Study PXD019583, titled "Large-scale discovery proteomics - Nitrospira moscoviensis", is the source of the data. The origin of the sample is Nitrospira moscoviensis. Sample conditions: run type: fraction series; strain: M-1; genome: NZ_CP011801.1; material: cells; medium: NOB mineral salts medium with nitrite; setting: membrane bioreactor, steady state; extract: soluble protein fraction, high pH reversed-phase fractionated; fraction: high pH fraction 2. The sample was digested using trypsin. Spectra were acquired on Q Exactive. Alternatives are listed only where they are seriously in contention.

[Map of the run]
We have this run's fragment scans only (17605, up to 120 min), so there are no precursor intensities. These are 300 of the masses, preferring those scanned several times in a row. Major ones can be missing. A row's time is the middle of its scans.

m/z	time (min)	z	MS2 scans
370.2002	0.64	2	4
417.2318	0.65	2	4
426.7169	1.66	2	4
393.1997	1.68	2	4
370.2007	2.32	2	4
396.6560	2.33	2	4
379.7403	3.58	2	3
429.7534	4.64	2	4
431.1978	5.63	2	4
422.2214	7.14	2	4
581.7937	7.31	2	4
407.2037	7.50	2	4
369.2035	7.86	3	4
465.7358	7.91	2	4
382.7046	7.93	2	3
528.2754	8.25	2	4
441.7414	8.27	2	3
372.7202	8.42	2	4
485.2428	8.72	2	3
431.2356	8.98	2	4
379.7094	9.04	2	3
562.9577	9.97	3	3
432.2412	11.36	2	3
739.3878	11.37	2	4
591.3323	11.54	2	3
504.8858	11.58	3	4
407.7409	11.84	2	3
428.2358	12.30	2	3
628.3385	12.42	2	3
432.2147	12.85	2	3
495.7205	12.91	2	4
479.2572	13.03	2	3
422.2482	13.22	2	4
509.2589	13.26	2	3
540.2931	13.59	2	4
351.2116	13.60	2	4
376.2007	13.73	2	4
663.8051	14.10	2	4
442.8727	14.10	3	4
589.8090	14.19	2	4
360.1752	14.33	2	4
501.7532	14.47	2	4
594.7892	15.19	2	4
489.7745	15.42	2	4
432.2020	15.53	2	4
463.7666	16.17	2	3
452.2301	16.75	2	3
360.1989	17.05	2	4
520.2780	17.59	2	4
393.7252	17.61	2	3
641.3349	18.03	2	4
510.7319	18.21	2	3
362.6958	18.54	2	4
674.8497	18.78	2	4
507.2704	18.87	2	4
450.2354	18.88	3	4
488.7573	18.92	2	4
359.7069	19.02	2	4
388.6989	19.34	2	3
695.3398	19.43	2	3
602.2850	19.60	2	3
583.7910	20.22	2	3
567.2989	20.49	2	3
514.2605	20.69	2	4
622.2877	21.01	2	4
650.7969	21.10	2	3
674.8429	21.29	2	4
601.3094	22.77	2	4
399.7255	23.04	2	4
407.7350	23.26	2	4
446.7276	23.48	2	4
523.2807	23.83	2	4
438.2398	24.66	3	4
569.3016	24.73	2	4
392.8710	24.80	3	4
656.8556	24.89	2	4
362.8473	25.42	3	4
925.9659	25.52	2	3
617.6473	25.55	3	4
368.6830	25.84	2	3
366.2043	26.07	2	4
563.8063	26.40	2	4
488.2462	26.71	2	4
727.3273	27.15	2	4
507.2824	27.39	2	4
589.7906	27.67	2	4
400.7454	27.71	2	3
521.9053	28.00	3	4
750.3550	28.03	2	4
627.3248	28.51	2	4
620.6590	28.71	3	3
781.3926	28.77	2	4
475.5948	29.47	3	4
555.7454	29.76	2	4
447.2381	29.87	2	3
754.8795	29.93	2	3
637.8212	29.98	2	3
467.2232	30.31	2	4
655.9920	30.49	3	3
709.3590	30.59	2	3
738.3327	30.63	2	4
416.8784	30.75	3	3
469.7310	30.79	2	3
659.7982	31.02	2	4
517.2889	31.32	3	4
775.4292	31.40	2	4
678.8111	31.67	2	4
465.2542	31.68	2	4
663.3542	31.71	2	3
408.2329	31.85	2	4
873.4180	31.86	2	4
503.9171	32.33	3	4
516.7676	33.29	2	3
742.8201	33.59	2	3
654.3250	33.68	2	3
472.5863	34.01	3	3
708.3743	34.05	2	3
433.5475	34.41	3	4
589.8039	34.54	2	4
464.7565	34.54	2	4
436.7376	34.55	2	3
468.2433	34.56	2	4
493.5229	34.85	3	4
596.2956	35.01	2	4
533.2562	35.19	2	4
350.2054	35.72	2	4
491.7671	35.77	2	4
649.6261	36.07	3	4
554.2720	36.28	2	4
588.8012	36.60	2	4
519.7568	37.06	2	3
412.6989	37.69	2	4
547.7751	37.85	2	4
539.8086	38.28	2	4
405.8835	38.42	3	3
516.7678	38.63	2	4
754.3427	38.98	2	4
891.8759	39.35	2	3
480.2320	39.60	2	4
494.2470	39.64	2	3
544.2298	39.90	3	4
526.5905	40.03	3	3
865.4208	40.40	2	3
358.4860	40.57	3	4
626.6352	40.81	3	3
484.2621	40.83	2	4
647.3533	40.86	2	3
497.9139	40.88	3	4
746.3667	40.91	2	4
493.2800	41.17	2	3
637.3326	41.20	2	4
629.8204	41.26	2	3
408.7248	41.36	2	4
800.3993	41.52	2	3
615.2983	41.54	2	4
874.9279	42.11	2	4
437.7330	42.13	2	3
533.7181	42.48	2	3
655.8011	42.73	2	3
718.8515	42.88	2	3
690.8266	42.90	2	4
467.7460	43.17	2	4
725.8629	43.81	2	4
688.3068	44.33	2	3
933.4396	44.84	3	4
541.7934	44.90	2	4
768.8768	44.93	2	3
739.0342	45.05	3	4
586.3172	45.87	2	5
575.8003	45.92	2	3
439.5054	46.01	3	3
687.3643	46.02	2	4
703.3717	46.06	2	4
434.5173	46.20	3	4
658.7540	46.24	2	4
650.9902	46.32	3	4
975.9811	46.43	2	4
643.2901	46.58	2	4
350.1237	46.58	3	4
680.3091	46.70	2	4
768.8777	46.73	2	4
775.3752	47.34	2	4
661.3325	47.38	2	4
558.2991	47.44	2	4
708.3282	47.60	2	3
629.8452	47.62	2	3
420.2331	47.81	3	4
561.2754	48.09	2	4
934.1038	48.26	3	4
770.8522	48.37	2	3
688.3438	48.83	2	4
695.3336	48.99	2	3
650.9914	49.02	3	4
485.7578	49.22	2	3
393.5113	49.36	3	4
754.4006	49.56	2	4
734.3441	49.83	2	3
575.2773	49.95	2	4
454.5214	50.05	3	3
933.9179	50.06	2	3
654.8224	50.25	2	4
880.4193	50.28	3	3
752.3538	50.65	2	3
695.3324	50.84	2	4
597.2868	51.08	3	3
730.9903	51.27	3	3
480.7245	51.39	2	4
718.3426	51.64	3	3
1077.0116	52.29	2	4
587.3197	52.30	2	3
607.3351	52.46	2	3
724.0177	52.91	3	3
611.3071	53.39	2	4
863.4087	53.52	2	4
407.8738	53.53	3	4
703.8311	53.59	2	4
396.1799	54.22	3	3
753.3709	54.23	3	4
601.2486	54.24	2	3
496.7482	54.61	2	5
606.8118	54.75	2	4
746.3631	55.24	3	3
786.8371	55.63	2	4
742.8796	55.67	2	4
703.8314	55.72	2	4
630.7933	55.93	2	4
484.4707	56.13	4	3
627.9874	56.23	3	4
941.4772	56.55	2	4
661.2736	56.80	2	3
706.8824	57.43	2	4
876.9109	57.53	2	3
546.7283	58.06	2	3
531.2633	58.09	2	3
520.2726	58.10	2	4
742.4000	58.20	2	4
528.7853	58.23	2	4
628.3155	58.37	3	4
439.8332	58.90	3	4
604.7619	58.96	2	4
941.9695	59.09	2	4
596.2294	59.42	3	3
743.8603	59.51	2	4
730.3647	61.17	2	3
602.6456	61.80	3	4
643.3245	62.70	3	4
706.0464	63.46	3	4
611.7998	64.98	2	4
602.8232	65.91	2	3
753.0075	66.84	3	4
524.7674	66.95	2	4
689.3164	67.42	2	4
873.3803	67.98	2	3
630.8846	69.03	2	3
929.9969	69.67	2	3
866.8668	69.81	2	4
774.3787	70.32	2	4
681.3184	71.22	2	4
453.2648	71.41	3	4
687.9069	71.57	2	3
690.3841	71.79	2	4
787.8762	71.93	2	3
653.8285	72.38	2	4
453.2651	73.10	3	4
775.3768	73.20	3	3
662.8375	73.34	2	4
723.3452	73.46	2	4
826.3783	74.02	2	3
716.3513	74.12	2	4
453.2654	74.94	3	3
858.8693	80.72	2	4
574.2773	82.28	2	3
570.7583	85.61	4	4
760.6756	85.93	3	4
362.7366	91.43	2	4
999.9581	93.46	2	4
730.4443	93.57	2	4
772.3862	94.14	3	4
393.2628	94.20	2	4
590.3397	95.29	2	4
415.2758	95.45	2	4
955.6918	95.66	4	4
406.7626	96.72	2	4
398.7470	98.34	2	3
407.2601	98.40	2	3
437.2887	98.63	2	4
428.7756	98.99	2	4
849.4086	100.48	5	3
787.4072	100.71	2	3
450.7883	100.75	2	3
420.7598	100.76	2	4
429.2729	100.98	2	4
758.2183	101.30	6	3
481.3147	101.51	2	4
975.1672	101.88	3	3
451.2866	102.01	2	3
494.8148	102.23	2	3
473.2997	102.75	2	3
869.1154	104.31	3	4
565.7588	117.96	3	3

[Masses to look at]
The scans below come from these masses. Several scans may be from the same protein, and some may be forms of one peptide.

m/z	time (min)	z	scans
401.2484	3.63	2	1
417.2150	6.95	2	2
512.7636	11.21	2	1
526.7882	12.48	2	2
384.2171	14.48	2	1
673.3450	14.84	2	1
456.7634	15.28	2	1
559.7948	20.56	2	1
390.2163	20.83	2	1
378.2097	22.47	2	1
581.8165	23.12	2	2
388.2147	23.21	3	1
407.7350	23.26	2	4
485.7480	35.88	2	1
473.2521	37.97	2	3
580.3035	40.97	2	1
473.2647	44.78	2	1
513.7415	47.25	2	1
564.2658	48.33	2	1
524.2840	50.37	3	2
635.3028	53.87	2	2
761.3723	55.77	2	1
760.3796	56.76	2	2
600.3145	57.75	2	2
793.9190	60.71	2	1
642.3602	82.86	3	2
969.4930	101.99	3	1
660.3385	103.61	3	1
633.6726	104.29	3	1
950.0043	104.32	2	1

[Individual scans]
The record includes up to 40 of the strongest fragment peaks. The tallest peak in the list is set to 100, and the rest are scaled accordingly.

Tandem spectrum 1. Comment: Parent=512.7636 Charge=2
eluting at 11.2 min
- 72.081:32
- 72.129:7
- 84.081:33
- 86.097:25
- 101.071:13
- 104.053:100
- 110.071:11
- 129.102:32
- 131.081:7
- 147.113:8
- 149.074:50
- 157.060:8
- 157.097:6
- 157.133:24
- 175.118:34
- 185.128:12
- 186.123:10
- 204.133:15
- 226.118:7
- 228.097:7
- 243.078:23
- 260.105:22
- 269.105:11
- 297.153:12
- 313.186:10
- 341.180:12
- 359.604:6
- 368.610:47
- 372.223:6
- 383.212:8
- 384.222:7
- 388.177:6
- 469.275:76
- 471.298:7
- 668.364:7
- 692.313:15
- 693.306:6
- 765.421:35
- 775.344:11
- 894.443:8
What each peak is:
mz,ion
147.113,y1 +K
372.223,y3 +PQ
469.275,y4 +P
668.364,y6 +AQ
765.421,y7 +P
383.212,y7(2+)
260.105,b2 +MQ
129.102,y1-H2O
243.078,b2-NH3
297.153,internal QPA
84.081,imm. K-NH3
101.071,imm. Q
104.053,imm. M
Potential peptides:
  MQPAQPPQK	near certain
From: Putative Response Regulator (NITMOv2_3668, A0A0K2GGH4)

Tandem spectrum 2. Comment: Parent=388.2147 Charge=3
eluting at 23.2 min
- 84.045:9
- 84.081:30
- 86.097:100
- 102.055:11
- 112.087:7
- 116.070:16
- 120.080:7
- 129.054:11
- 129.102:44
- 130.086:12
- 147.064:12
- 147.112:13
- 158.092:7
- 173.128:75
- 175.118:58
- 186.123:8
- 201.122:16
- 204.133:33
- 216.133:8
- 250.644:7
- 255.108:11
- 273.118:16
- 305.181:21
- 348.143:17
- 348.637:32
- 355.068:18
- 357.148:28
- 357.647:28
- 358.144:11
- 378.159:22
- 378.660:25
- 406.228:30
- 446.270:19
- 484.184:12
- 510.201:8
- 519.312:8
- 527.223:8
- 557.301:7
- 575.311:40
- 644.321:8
What each peak is:
mz,ion
147.112,y1 +K
204.133,y2 +G
305.181,y3 +T
406.228,y4 +T
519.312,y5 +L
216.133,b2 +SK
644.321,b6
129.102,y1-H2O
130.086,y1-NH3
186.123,y2-H2O
84.045,imm. E-H2O
84.081,imm. K-NH3
86.097,imm. L/I
102.055,imm. E
Potential peptides:
  SKIDEALTTGK	near certain
From: Protein HflK (hflK, A0A0K2GI56)

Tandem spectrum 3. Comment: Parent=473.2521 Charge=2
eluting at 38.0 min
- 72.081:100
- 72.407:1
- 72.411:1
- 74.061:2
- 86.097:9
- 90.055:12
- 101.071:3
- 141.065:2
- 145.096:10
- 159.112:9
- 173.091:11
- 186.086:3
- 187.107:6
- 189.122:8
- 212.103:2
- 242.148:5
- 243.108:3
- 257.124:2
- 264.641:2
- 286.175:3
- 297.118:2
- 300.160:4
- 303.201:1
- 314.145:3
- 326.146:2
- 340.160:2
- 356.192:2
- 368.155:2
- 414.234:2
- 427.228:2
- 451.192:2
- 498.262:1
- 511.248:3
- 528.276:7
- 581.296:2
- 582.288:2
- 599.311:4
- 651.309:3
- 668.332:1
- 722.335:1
What each peak is:
mz,ion
90.055,y1 +A
189.122,y2 +V
173.091,b2 +TA
286.175,b3 +L
414.234,b4 +Q
528.276,b5 +N
599.311,b6 +A
511.248,b5-NH3
582.288,b6-NH3
74.061,a1
145.096,a2
159.112,internal SV-CO
186.086,internal NA
187.107,internal SV
242.148,internal LQ
243.108,internal QN
257.124,internal NAA
314.145,internal QNA
356.192,internal LQN
427.228,internal ALQN
72.081,imm. V
86.097,imm. L/I
101.071,imm. Q
Potential peptides:
  TALQNAASVA	near certain
From: Chaperonin GroEL (groEL, A0A0K2G9S5)

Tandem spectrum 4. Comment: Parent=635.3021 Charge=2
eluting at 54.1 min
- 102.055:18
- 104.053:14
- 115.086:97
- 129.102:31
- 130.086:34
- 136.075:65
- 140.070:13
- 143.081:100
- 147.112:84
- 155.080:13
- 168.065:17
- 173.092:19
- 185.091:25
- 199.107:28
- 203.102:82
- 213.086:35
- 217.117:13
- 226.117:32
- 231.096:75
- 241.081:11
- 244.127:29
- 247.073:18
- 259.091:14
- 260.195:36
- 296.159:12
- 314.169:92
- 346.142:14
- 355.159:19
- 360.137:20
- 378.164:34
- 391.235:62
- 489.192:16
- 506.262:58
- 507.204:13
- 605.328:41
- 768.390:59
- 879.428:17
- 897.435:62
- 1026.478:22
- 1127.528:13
What each peak is:
mz,ion
147.112,y1 +K
260.195,y2 +I
391.235,y3 +M
506.262,y4 +D
605.328,y5 +V
768.390,y6 +Y
897.435,y7 +E
1026.478,y8 +E
1127.528,y9 +T
143.081,b2 +AA
244.127,b3 +T
129.102,y1-H2O
130.086,y1-NH3
879.428,y7-H2O
226.117,b3-H2O
355.159,b4-H2O
115.086,a2
155.080,internal AT-H2O
173.092,internal AT
203.102,internal TE-CO
213.086,internal TE-H2O
231.096,internal TE
241.081,internal EE-H2O
247.073,internal DM
259.091,internal EE
346.142,internal VDM
360.137,internal TEE
378.164,internal YVD
507.204,internal EYVD
102.055,imm. E
104.053,imm. M
136.075,imm. Y
Potential peptides:
  AATEEYVDMIK	near certain
From: Chaperonin GroEL (groEL, A0A0K2G9S5)

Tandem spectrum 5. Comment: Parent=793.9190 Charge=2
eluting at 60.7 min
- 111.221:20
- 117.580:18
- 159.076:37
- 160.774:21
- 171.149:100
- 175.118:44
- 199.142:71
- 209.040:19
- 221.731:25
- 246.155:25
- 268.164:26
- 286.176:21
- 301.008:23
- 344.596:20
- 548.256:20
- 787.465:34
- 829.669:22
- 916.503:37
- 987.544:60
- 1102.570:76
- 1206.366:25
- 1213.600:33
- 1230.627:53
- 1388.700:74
What each peak is:
mz,ion
175.118,y1 +R
246.155,y2 +A
787.465,y7
916.503,y8 +E
987.544,y9 +A
1102.570,y10 +D
1230.627,y11 +Q
1388.700,y13 +SA
199.142,b2 +VV
286.176,b3 +S
1213.600,y11-NH3
268.164,b3-H2O
171.149,a2
159.076,internal SA
Potential peptides:
  VVSAQDAESLEIVAR	near certain
From: UDP-glucose/GDP-mannose dehydrogenase family protein (NITMOv2_3370, A0A0K2GGL3)

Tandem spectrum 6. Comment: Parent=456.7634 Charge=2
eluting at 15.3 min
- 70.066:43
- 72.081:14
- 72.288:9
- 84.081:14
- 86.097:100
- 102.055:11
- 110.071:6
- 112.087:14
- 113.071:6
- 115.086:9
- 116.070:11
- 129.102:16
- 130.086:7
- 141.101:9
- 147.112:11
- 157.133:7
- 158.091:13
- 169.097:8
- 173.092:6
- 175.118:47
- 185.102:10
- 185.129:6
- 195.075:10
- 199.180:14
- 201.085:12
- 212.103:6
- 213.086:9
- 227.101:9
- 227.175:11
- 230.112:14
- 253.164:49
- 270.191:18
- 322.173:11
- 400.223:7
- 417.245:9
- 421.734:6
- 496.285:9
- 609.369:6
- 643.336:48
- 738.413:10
What each peak is:
mz,ion
175.118,y1 +R
417.245,y3 +LE
643.336,y5 +PE
322.173,y5(2+)
400.223,y6(2+) +R
270.191,b2 +IR
496.285,b4 +PE
609.369,b5 +L
738.413,b6 +E
158.091,y1-NH3
253.164,b2-NH3
227.101,internal PE
70.066,imm. P
86.097,imm. L/I
102.055,imm. E
112.087,imm. R-NH3
Potential peptides:
  IRPELER	near certain
From: Uncharacterized protein (NITMOv2_1725, A0A0K2GB22)

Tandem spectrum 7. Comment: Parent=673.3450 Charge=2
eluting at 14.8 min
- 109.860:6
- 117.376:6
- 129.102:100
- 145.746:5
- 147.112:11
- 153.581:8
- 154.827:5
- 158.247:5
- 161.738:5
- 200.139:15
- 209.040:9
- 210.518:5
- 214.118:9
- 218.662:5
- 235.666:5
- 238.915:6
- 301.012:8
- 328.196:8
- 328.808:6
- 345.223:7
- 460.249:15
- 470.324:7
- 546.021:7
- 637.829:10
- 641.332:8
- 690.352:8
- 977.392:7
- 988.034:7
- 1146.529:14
What each peak is:
mz,ion
147.112,y1 +K
460.249,y4 +NQA
690.352,y6 +MV
637.829,y12(2+)
200.139,b2 +AK
129.102,y1-H2O
328.196,y3-H2O
Potential peptides:
  AKGEAAQMVNQAK	very likely
From: Protein HflK (hflK, A0A0K2GI56)

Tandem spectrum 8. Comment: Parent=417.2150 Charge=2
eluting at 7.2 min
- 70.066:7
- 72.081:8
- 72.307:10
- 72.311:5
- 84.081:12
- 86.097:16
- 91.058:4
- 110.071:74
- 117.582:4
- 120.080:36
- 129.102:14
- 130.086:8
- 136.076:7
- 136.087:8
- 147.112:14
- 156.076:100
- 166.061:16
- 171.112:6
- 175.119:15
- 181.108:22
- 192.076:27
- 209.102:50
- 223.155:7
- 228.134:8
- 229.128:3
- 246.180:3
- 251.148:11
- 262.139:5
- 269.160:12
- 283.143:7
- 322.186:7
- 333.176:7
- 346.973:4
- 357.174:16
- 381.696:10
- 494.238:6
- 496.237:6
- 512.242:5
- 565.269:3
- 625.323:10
What each peak is:
mz,ion
156.076,y1 +H
269.160,y2 +L
512.242,y4 +NE
625.323,y5 +L
381.696,y6(2+) +H
209.102,b2 +AH
322.186,b3 +L
565.269,b5 +NE
251.148,y2-H2O
494.238,y4-H2O
181.108,a2
228.134,internal LN
357.174,internal LNE
86.097,imm. L/I
110.071,imm. H
Potential peptides:
  AHLNELH	near certain
From: Uncharacterized protein (NITMOv2_1725, A0A0K2GB22)

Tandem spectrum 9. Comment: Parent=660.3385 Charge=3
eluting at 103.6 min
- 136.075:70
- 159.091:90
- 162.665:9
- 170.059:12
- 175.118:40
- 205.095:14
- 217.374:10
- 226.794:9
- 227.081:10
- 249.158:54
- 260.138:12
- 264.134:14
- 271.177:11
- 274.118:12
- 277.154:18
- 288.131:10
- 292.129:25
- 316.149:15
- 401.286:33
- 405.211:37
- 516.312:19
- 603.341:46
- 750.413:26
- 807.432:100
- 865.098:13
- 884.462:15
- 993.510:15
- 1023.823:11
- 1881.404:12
What each peak is:
mz,ion
175.118,y1 +R
401.286,y3 +II
516.312,y4 +D
603.341,y5 +S
750.413,y6 +F
807.432,y7 +G
993.510,y8 +W
277.154,b2 +LY
405.211,b3 +Q
271.177,y2-NH3
249.158,a2
205.095,internal FG
260.138,internal TW-CO
264.134,internal YQ-CO
288.131,internal TW
292.129,internal YQ
316.149,internal SDI
136.075,imm. Y
159.091,imm. W
Potential peptides:
  LYQYLFGTWGFSDIIR	near certain
From: Uncharacterized protein (NITMOv2_3627, A0A0K2GGQ6)

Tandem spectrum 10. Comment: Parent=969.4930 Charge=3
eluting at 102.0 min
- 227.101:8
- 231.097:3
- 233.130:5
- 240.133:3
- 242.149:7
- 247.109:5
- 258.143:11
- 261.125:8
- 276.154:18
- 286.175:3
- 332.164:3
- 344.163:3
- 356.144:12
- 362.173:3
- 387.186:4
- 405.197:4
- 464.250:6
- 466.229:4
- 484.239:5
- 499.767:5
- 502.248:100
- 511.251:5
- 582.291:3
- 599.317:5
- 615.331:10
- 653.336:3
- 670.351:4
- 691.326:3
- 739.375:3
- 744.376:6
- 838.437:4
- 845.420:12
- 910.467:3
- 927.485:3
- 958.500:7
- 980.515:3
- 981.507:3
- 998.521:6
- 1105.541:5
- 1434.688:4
What each peak is:
mz,ion
276.154,y2 +EK
405.197,y3 +E
502.248,y4 +P
615.331,y5 +I
744.376,y6 +E
845.420,y7 +T
958.500,y8 +I
1105.541,y9 +M[Oxidation]
1434.688,y12 +TEV
286.175,b3 +TAL
599.317,b6 +QNA
670.351,b7 +A
927.485,b10 +SVA
998.521,b11 +A
258.143,y2-H2O
387.186,y3-H2O
484.239,y4-H2O
511.251,b5-NH3
582.291,b6-NH3
739.375,b8-H2O
838.437,b9-H2O
910.467,b10-NH3
980.515,b11-H2O
981.507,b11-NH3
227.101,internal PE
231.097,internal TE
233.130,internal LM[Oxidation]-CO
242.149,internal LQ
247.109,internal VM[Oxidation]
261.125,internal LM[Oxidation]
332.164,internal ALM[Oxidation]
344.163,internal M[Oxidation]LT-H2O
356.144,internal PEE
362.173,internal M[Oxidation]LT
Potential peptides:
  TALQNAASVAALM[Oxidation]LTTEVM[Oxidation]ITEIPEEK	near certain
From: Chaperonin GroEL (groEL, A0A0K2G9S5)

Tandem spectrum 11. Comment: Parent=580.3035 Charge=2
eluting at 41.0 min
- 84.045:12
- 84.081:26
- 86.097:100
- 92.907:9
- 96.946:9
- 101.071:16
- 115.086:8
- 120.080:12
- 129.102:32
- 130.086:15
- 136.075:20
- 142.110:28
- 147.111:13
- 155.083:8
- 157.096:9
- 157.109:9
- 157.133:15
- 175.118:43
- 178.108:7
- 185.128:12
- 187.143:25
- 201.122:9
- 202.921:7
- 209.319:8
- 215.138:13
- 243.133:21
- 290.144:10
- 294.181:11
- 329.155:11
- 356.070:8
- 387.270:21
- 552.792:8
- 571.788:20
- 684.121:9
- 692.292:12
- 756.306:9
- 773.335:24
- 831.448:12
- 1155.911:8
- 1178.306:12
What each peak is:
mz,ion
175.118,y1 +R
387.270,y3 +VL
831.448,y7
329.155,b3 +RGD
773.335,b7
157.109,y1-H2O
756.306,b7-NH3
571.788,precursor-NH3(2+)
84.045,imm. E-H2O
86.097,imm. L/I
Potential peptides:
  RGDSLEDVLR	very likely
From: Protein HflK (hflK, A0A0K2GI56)

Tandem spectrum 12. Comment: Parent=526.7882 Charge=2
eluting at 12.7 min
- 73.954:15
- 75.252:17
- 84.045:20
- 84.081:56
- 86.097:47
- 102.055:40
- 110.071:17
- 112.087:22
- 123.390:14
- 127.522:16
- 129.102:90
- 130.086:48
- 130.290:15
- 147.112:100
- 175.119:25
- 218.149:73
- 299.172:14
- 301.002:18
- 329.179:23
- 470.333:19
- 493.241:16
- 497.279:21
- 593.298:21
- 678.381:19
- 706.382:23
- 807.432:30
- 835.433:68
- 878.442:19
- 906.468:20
What each peak is:
mz,ion
147.112,y1 +K
218.149,y2 +A
593.298,b5
706.382,b6 +L
835.433,b7 +E
906.468,b8 +A
129.102,y1-H2O
130.086,y1-NH3
329.179,y3-H2O
807.432,a7
84.045,imm. E-H2O
84.081,imm. K-NH3
86.097,imm. L/I
102.055,imm. E
112.087,imm. R-NH3
Potential peptides:
  RYATTLEAK	near certain
From: Uncharacterized protein (NITMOv2_1725, A0A0K2GB22)

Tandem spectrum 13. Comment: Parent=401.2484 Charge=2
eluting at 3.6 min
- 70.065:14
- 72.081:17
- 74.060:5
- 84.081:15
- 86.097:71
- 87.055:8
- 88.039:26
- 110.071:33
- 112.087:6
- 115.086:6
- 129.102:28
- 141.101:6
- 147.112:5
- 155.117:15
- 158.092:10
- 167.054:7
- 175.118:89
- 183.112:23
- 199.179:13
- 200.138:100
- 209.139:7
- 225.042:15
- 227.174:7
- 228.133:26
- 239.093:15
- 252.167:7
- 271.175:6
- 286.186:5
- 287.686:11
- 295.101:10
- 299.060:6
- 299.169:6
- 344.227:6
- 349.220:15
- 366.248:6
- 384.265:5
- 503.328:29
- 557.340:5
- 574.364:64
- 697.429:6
What each peak is:
mz,ion
175.118,y1 +R
503.328,y4 +TVK
252.167,y4(2+)
574.364,y5 +A
287.686,y5(2+)
344.227,y6(2+) +L
228.133,b2 +NL
299.169,b3 +A
158.092,y1-NH3
286.186,y2-NH3
557.340,y5-NH3
87.055,a1
200.138,a2
271.175,a3
72.081,imm. V
74.060,imm. T
84.081,imm. K-NH3
86.097,imm. L/I
112.087,imm. R-NH3
Potential peptides:
  NLATVKR	very likely
From: Pyruvate:ferredoxin oxidoreductase gamma subunit (porC, A0A0K2G9G6)

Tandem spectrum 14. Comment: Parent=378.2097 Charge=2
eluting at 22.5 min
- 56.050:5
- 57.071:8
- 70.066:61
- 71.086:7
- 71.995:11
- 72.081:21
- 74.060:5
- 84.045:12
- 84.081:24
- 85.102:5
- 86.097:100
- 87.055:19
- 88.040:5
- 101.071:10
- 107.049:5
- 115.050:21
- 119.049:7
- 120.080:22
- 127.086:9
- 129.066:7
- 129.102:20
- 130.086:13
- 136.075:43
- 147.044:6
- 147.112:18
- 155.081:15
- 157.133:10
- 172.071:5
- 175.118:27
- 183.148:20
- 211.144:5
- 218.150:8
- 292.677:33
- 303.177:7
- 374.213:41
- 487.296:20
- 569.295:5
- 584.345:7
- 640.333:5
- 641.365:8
What each peak is:
mz,ion
487.296,y4
584.345,y5 +P
292.677,y5(2+)
641.365,y6 +G
172.071,b2 +NG
129.066,y1-H2O
87.055,a1
70.066,imm. P
84.045,imm. Q-NH3
86.097,imm. L/I
101.071,imm. Q
Potential peptides:
  NGPRALQ	likely
From: Uncharacterized protein (NITMOv2_1403, A0A0K2GA56), if the peptide is right

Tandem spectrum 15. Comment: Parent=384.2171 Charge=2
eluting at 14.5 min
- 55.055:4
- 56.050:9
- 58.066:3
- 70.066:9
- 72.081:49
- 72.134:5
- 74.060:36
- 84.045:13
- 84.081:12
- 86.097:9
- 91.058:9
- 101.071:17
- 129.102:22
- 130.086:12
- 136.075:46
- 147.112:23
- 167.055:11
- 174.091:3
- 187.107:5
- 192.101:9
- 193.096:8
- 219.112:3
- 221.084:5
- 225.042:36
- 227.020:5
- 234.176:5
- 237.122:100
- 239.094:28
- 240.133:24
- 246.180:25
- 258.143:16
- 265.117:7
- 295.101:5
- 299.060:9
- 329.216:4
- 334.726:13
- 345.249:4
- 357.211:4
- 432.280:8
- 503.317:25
What each peak is:
mz,ion
147.112,y1 +K
246.180,y2 +V
345.249,y3 +V
432.280,y4 +S
503.317,y5 +A
265.117,b2 +TY
129.102,y1-H2O
130.086,y1-NH3
74.060,a1
237.122,a2
187.107,internal SV
240.133,internal ASV-H2O
258.143,internal ASV
357.211,internal ASVV
72.081,imm. V
84.081,imm. K-NH3
136.075,imm. Y
Potential peptides:
  TYASVVK	near certain
From: UDP-glucose/GDP-mannose dehydrogenase family protein (NITMOv2_3370, A0A0K2GGL3)

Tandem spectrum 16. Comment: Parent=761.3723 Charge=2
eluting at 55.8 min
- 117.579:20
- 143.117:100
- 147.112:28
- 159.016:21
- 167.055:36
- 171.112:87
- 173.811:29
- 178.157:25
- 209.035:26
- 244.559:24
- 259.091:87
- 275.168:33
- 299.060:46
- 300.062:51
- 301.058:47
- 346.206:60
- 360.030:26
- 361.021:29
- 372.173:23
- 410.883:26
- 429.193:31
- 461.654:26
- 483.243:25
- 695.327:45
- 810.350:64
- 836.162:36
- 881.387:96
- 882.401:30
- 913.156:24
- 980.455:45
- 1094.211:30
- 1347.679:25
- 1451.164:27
What each peak is:
mz,ion
147.112,y1 +K
275.168,y3 +GA
346.206,y4 +A
695.327,y7 +SFD
810.350,y8 +N[Deamidated]
881.387,y9 +A
980.455,y10 +V
171.112,b2 +AV
429.193,b4 +EE
143.117,a2
259.091,internal EE
372.173,internal EEL
Potential peptides:
  AVEELVAN[Deamidated]SFDAGAK	near certain
From: Uncharacterized protein (NITMOv2_1725, A0A0K2GB22)

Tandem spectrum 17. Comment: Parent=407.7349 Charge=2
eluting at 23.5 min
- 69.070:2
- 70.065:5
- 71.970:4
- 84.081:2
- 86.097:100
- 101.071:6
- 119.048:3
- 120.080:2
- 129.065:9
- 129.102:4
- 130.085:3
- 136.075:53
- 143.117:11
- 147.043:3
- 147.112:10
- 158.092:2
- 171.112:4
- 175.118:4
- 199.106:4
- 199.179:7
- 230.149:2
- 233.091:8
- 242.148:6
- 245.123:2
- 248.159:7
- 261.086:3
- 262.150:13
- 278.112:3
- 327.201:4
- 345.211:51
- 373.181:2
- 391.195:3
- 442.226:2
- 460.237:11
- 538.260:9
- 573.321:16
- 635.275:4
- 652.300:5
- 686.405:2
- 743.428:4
What each peak is:
mz,ion
147.112,y1 +K
248.159,y2 +T
345.211,y3 +P
460.237,y4 +D
573.321,y5 +I
686.405,y6 +I
743.428,y7 +G
129.065,b2 +AG
242.148,b3 +I
129.102,y1-H2O
130.085,y1-NH3
230.149,y2-H2O
327.201,y3-H2O
442.226,y4-H2O
101.071,a2
143.117,internal GI-CO
171.112,internal GI
199.106,internal PT
70.065,imm. P
84.081,imm. K-NH3
86.097,imm. L/I
Potential peptides:
  AGIIDPTK	near certain
From: Chaperonin GroEL (groEL, A0A0K2G9S5)

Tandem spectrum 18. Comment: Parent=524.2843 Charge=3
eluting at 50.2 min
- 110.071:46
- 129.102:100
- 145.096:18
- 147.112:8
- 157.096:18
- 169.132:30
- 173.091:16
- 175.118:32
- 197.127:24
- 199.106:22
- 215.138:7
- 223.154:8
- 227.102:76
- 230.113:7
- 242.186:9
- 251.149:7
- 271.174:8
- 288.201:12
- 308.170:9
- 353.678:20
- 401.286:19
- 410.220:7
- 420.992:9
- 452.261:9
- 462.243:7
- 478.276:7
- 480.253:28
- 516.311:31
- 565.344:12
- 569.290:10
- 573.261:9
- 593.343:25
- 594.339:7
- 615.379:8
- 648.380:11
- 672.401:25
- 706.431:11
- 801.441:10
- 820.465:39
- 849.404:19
What each peak is:
mz,ion
175.118,y1 +R
288.201,y2 +L
401.286,y3 +I
516.311,y4 +D
615.379,y5 +V
672.401,y6 +G
801.441,y7 +E
157.096,b2 +GV
271.174,y2-NH3
129.102,a2
242.186,a3
Potential peptides:
  GVLKEDQEGVDILR	near certain
From: Uncharacterized protein (NITMOv2_3627, A0A0K2GGQ6)

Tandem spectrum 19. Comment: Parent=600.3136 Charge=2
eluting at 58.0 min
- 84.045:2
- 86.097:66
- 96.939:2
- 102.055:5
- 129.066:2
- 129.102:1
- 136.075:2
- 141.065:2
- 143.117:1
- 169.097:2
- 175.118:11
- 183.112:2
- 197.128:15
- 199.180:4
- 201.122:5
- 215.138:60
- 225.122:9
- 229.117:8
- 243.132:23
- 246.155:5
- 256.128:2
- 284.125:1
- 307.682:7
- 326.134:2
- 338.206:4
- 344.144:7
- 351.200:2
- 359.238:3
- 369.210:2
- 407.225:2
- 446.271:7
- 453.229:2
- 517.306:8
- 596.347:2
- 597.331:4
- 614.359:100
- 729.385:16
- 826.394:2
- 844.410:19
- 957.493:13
What each peak is:
mz,ion
175.118,y1 +R
246.155,y2 +A
359.238,y3 +L
446.271,y4 +S
517.306,y5 +A
614.359,y6 +P
307.682,y6(2+)
729.385,y7 +D
844.410,y8 +D
957.493,y9 +L
243.132,b2 +EL
596.347,y6-H2O
597.331,y6-NH3
826.394,y8-H2O
225.122,b2-H2O
338.206,b3-H2O
453.229,b4-H2O
102.055,a1
215.138,a2
169.097,internal PA
183.112,internal SL-H2O
201.122,internal SL
229.117,internal LD
256.128,internal PAS
284.125,internal DPA
344.144,internal LDD
369.210,internal PASL
84.045,imm. E-H2O
86.097,imm. L/I
Potential peptides:
  ELLDDPASLAR	near certain
From: Putative polysaccharide biosynthesis protein EpsC (epsC, A0A0K2GFY8)

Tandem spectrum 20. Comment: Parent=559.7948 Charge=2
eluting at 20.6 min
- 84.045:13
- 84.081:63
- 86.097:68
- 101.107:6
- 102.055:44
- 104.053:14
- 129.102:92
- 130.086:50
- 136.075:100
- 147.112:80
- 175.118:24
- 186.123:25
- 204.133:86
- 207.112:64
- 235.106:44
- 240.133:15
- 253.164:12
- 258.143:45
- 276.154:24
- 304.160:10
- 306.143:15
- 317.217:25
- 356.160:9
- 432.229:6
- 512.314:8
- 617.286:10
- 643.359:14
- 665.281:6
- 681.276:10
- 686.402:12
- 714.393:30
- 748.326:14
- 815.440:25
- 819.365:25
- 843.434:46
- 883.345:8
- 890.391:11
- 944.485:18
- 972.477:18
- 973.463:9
What each peak is:
mz,ion
147.112,y1 +K
276.154,y2 +E
512.314,b4
643.359,b5 +M
714.393,b6 +A
843.434,b7 +E
972.477,b8 +E
129.102,y1-H2O
130.086,y1-NH3
258.143,y2-H2O
253.164,b2-NH3
686.402,a6
815.440,a7
944.485,a8
84.045,imm. E-H2O
84.081,imm. K-NH3
86.097,imm. L/I
101.107,imm. K
102.055,imm. E
104.053,imm. M
Potential peptides:
  IRELMAEEK	near certain
From: Iron-sulfur cluster insertion protein ErpA 2 (erpA, A0A0K2GHP6)

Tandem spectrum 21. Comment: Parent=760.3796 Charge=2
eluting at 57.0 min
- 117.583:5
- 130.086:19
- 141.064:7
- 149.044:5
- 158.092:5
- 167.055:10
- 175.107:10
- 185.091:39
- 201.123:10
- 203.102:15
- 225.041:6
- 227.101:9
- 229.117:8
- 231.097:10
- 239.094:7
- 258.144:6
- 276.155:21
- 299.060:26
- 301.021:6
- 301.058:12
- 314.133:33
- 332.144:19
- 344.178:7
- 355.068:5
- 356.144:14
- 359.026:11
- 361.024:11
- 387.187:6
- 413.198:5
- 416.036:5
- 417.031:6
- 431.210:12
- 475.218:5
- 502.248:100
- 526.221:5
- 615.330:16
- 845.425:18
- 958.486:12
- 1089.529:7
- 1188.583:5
Against scan 10, this peptide measures about 1386.71 Da lighter. Recurring here: scan 10's y2, y4, y5, y7 and y8.
What each peak is:
mz,ion
276.155,y2 +EK
502.248,y4 +PE
615.330,y5 +I
845.425,y7 +TE
958.486,y8 +I
1089.529,y9 +M
203.102,b2 +TT
332.144,b3 +E
431.210,b4 +V
130.086,y1-NH3
258.144,y2-H2O
387.187,y3-H2O
185.091,b2-H2O
314.133,b3-H2O
413.198,b4-H2O
175.107,a2
201.123,internal EV-CO
227.101,internal PE
229.117,internal EV
231.097,internal TE
344.178,internal ITE
356.144,internal PEE
475.218,internal MITE
Potential peptides:
  TTEVMITEIPEEK	near certain
From: Chaperonin GroEL (groEL, A0A0K2G9S5)

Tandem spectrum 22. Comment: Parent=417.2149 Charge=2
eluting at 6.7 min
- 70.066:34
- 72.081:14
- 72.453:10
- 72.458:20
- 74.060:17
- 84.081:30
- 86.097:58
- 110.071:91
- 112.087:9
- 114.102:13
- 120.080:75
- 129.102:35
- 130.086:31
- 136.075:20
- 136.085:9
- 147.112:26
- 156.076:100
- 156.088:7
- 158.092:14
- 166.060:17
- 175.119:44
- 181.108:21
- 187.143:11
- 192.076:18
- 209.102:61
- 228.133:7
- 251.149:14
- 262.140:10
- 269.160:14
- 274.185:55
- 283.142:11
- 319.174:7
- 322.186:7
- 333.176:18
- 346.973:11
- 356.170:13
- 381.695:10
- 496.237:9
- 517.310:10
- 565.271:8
The same precursor as scan 8 and at about the same time. Shared peaks include scan 8's b2, b3, b5, y1, y2 and y6(2+).
What each peak is:
mz,ion
156.076,y1 +H
269.160,y2 +L
381.695,y6(2+)
209.102,b2 +AH
322.186,b3 +L
565.271,b5 +NE
283.142,b5(2+)
251.149,y2-H2O
181.108,a2
86.097,imm. L/I
110.071,imm. H
Potential peptides:
  AHLNELH	very likely
From: Uncharacterized protein (NITMOv2_1725, A0A0K2GB22)

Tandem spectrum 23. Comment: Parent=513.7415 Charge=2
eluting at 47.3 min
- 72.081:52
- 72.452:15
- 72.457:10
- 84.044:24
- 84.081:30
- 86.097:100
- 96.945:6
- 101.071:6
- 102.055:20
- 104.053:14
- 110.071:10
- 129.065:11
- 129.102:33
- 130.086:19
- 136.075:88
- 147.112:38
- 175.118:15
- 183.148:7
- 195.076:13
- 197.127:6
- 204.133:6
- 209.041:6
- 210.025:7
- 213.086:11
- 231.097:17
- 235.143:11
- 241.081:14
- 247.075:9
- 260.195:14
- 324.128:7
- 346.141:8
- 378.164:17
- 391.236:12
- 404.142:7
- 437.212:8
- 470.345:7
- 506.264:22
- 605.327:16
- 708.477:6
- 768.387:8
Compared with scan 4, the neutral mass is about 243.12 Da lighter. Shared peaks include that scan's y1, y2, y3, y4, y5 and y6.
What each peak is:
mz,ion
147.112,y1 +K
260.195,y2 +I
391.236,y3 +M
506.264,y4 +D
605.327,y5 +V
768.387,y6 +Y
129.102,y1-H2O
130.086,y1-NH3
241.081,b2-H2O
404.142,b3-H2O
102.055,a1
231.097,a2
247.075,internal DM
346.141,internal VDM
378.164,internal YVD
72.081,imm. V
84.044,imm. E-H2O
84.081,imm. K-NH3
86.097,imm. L/I
104.053,imm. M
136.075,imm. Y
Potential peptides:
  EEYVDMIK	near certain
From: Chaperonin GroEL (groEL, A0A0K2G9S5)

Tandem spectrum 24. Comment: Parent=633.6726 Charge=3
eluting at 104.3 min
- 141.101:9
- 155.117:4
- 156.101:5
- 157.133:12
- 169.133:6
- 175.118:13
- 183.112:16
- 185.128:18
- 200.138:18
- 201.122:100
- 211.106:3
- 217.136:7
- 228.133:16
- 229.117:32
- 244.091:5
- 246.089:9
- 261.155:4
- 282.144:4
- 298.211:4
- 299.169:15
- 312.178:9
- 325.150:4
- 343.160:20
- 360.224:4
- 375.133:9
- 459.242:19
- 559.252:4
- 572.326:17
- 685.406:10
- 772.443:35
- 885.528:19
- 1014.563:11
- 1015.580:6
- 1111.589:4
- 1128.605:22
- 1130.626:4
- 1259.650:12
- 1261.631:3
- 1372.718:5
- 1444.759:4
What each peak is:
mz,ion
175.118,y1 +R
312.178,y2 +H
459.242,y3 +F
572.326,y4 +I
685.406,y5 +L
772.443,y6 +S
885.528,y7 +L
1014.563,y8 +E
1128.605,y9 +N
1259.650,y10 +M
1372.718,y11 +L
229.117,b2 +DL
343.160,b3 +N
1111.589,y9-NH3
211.106,b2-H2O
325.150,b3-H2O
201.122,a2
157.133,internal IA-CO
185.128,internal IA
200.138,internal LN-CO
228.133,internal LN
244.091,internal NE
246.089,internal MN
298.211,internal IAL
299.169,internal NIA
375.133,internal MNE
Potential peptides:
  DLNIALMNELSLIFHR	near certain
From: UDP-glucose/GDP-mannose dehydrogenase family protein (NITMOv2_3370, A0A0K2GGL3)

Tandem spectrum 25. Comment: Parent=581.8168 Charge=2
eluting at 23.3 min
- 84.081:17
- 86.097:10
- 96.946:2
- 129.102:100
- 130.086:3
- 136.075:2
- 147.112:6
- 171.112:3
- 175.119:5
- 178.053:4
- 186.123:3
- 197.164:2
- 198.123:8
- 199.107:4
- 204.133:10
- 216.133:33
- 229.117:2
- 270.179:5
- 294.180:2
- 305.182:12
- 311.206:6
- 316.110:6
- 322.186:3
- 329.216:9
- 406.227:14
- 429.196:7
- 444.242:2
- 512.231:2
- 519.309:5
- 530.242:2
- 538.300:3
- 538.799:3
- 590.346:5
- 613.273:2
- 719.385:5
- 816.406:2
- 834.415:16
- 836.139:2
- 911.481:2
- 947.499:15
Same neutral mass as scan 2, at another charge and at about the same time. Recurring here: that scan's b2, y1, y2, y3, y4 and y5.
What each peak is:
mz,ion
147.112,y1 +K
204.133,y2 +G
305.182,y3 +T
406.227,y4 +T
519.309,y5 +L
590.346,y6 +A
719.385,y7 +E
834.415,y8 +D
947.499,y9 +I
538.300,y10(2+) +K
216.133,b2 +SK
329.216,b3 +I
444.242,b4 +D
129.102,y1-H2O
130.086,y1-NH3
186.123,y2-H2O
816.406,y8-H2O
198.123,b2-H2O
199.107,b2-NH3
311.206,b3-H2O
229.117,internal ID
316.110,internal DEA
429.196,internal IDEA
84.081,imm. K-NH3
86.097,imm. L/I
538.799,y10(2+) M+1
Potential peptides:
  SKIDEALTTGK	near certain
From: Protein HflK (hflK, A0A0K2GI56)

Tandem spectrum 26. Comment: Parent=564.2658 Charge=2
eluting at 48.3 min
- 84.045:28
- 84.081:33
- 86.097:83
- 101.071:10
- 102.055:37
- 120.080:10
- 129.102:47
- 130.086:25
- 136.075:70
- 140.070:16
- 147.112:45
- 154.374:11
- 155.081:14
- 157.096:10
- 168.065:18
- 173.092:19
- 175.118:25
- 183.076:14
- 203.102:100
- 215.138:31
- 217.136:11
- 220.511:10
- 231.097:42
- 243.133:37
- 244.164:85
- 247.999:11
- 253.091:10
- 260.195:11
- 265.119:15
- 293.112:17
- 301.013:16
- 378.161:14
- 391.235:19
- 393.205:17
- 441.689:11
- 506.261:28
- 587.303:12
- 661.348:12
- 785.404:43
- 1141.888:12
Relative to scan 23, this peptide measures about 101.05 Da heavier. Shared peaks include that scan's y1, y2, y3 and y4.
What each peak is:
mz,ion
147.112,y1 +K
260.195,y2 +I
391.235,y3 +M
506.261,y4 +D
231.097,b2 +TE
129.102,y1-H2O
130.086,y1-NH3
203.102,a2
378.161,internal YVD
84.045,imm. E-H2O
84.081,imm. K-NH3
86.097,imm. L/I
102.055,imm. E
136.075,imm. Y
Potential peptides:
  TEEYVDMIK	near certain
From: Chaperonin GroEL (groEL, A0A0K2G9S5)

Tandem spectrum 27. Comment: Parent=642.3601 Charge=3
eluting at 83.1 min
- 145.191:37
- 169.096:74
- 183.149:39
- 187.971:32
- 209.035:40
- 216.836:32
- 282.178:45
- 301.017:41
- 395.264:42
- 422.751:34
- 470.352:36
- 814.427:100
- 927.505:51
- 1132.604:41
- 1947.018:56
What each peak is:
mz,ion
814.427,y7
927.505,y8 +I
169.096,b2 +AP
282.178,b3 +I
395.264,b4 +L
Potential peptides:
  APILVTGAAGFIGFHVAQR	very likely
From: Putative 37.6 kDa protein in cld 5'region (NITMOv2_4523, A0A0K2GJV1)

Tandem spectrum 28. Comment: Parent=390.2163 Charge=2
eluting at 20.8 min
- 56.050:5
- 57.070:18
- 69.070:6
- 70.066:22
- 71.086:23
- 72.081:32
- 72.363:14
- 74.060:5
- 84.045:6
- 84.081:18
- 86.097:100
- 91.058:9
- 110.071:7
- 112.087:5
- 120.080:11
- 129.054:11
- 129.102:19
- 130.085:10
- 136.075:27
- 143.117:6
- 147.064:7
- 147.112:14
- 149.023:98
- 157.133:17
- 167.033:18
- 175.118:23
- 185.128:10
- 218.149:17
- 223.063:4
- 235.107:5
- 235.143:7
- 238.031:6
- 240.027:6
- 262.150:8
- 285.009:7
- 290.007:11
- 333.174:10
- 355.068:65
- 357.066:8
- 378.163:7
What each peak is:
mz,ion
147.112,y1 +K
218.149,y2 +A
333.174,y3 +D
185.128,b2 +LA
129.102,y1-H2O
130.085,y1-NH3
157.133,a2
378.163,internal YVD
72.081,imm. V
84.081,imm. K-NH3
86.097,imm. L/I
136.075,imm. Y
Potential peptides:
  LAYVDAK	very likely
From: asparagine synthase (glutamine-hydrolyzing) (NITMOv2_3397, A0A0K2GG08)

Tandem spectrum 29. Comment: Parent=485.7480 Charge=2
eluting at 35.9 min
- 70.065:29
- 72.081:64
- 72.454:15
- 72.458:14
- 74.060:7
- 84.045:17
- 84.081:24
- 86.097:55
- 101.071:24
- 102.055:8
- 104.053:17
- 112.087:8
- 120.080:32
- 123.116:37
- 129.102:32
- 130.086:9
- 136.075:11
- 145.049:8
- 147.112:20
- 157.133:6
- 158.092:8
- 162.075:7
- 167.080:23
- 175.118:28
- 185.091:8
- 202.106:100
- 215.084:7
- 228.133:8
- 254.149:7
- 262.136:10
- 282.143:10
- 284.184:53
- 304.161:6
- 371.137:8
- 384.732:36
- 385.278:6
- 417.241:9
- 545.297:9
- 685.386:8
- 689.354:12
What each peak is:
mz,ion
175.118,y1 +R
304.161,y2 +E
417.241,y3 +L
545.297,y4 +Q
689.354,y6 +GS
282.143,b3 +[Gln->pyro-Glu]-QAV
158.092,y1-NH3
84.045,a1
254.149,a3
228.133,internal AVG
72.081,imm. V
86.097,imm. L/I
101.071,imm. Q
102.055,imm. E
112.087,imm. R-NH3
Potential peptides:
  [Gln->pyro-Glu]-QAVGSQLER	near certain
From: asparagine synthase (glutamine-hydrolyzing) (NITMOv2_3397, A0A0K2GG08)

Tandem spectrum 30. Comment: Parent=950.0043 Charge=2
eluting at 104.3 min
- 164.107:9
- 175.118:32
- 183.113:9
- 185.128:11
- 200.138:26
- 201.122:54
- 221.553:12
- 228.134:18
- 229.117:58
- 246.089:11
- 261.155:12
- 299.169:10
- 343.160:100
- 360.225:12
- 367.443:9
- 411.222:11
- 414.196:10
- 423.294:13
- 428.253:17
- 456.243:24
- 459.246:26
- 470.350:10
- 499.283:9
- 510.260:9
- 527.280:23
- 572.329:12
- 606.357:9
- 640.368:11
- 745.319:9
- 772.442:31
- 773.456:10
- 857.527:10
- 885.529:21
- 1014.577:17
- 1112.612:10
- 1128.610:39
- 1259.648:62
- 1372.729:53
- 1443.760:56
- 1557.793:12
Same neutral mass as scan 24, in a different charge state and at about the same time. Shared peaks include that scan's y3, y4, y6, y7, y8, y9, y10 and y11.
What each peak is:
mz,ion
175.118,y1 +R
459.246,y3 +FH
572.329,y4 +I
772.442,y6 +SL
885.529,y7 +L
1014.577,y8 +E
1128.610,y9 +N
1259.648,y10 +M
1372.729,y11 +L
1443.760,y12 +A
229.117,b2 +DL
343.160,b3 +N
456.243,b4 +I
527.280,b5 +A
640.368,b6 +L
510.260,b5-NH3
201.122,a2
499.283,a5
185.128,internal IA
200.138,internal LN-CO
228.134,internal LN
246.089,internal MN
299.169,internal NIA
Potential peptides:
  DLNIALMNELSLIFHR	near certain
From: UDP-glucose/GDP-mannose dehydrogenase family protein (NITMOv2_3370, A0A0K2GGL3)

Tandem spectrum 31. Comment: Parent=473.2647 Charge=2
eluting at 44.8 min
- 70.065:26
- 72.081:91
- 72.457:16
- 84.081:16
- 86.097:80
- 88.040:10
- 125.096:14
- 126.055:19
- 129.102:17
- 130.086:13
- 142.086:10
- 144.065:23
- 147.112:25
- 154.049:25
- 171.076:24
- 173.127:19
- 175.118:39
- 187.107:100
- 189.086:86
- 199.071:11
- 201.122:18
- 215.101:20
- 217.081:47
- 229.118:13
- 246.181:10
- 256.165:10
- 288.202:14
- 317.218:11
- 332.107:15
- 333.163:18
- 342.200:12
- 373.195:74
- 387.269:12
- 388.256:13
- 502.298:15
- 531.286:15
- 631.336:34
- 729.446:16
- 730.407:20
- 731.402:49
What each peak is:
mz,ion
147.112,y1 +K
246.181,y2 +V
317.218,y3 +A
388.256,y4 +A
729.446,y7 +DLL
217.081,b2 +SE
332.107,b3 +D
129.102,y1-H2O
130.086,y1-NH3
199.071,b2-H2O
189.086,a2
256.165,internal LAA
342.200,internal DLL
72.081,imm. V
84.081,imm. K-NH3
86.097,imm. L/I
88.040,imm. D
Potential peptides:
  SEDLLAAVK	near certain
From: Protein PilH (pilH, A0A0K2GBL7)

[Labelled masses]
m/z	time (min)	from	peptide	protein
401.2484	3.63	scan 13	NLATVKR	porC
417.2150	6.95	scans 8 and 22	AHLNELH	Uncharacterized protein (A0A0K2GB22)
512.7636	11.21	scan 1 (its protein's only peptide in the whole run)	MQPAQPPQK	Putative Response Regulator (A0A0K2GGH4) (rests on one peptide)
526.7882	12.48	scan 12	RYATTLEAK	Uncharacterized protein (A0A0K2GB22)
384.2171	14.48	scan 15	TYASVVK	UDP-glucose/GDP-mannose dehydrogenase family protein (A0A0K2GGL3)
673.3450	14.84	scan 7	AKGEAAQMVNQAK	hflK
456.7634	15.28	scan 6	IRPELER	Uncharacterized protein (A0A0K2GB22)
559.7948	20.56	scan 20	IRELMAEEK	erpA
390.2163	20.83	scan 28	LAYVDAK	asparagine synthase (glutamine-hydrolyzing) (A0A0K2GG08)
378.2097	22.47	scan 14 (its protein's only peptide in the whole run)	NGPRALQ (uncertain)	Uncharacterized protein (A0A0K2GA56), if the peptide is right (rests on one peptide)
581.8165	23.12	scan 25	SKIDEALTTGK	hflK
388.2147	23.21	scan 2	SKIDEALTTGK	hflK
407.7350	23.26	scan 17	AGIIDPTK	groEL
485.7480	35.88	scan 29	[Gln->pyro-Glu]-QAVGSQLER	asparagine synthase (glutamine-hydrolyzing) (A0A0K2GG08)
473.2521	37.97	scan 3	TALQNAASVA	groEL
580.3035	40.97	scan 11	RGDSLEDVLR	hflK
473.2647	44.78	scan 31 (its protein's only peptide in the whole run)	SEDLLAAVK	pilH (rests on one peptide)
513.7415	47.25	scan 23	EEYVDMIK	groEL
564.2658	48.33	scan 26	TEEYVDMIK	groEL
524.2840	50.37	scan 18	GVLKEDQEGVDILR	Uncharacterized protein (A0A0K2GGQ6)
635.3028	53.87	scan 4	AATEEYVDMIK	groEL
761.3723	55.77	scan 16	AVEELVAN[Deamidated]SFDAGAK	Uncharacterized protein (A0A0K2GB22)
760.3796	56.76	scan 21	TTEVMITEIPEEK	groEL
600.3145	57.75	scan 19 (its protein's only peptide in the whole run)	ELLDDPASLAR	epsC (rests on one peptide)
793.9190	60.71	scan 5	VVSAQDAESLEIVAR	UDP-glucose/GDP-mannose dehydrogenase family protein (A0A0K2GGL3)
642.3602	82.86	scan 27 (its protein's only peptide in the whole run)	APILVTGAAGFIGFHVAQR	Putative 37.6 kDa protein in cld 5'region (A0A0K2GJV1) (rests on one peptide)
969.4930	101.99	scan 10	TALQNAASVAALM[Oxidation]LTTEVM[Oxidation]ITEIPEEK	groEL
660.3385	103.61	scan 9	LYQYLFGTWGFSDIIR	Uncharacterized protein (A0A0K2GGQ6)
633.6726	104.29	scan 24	DLNIALMNELSLIFHR	UDP-glucose/GDP-mannose dehydrogenase family protein (A0A0K2GGL3)
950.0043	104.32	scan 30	DLNIALMNELSLIFHR	UDP-glucose/GDP-mannose dehydrogenase family protein (A0A0K2GGL3)

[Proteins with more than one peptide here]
- Scans 2, 7, 11 and 25: 3 peptides of Protein HflK (hflK, A0A0K2GI56). These scans cover residues 12-21, 169-179 and 249-261 of its 343 residues.
- Scans 3, 4, 10, 17, 21, 23 and 26: 7 peptides of Chaperonin GroEL (groEL, A0A0K2G9S5). These scans cover residues 479-497 and 501-527 of its 545 residues.
- Scans 5, 15, 24 and 30: 3 peptides of UDP-glucose/GDP-mannose dehydrogenase family protein (NITMOv2_3370, A0A0K2GGL3). These scans cover residues 170-191 and 215-230 of its 431 residues.
- Scans 6, 8, 12, 16 and 22: 4 peptides of Uncharacterized protein (NITMOv2_1725, A0A0K2GB22). These scans cover residues 40-54, 395-401, 630-638 and 845-851 of its 851 residues.
- Scans 9 and 18: 2 peptides of Uncharacterized protein (NITMOv2_3627, A0A0K2GGQ6). These scans cover residues 56-71 and 91-104 of its 332 residues.
- Scans 28 and 29: 2 peptides of asparagine synthase (glutamine-hydrolyzing) (NITMOv2_3397, A0A0K2GG08). These scans cover residues 395-403 and 480-486 of its 631 residues.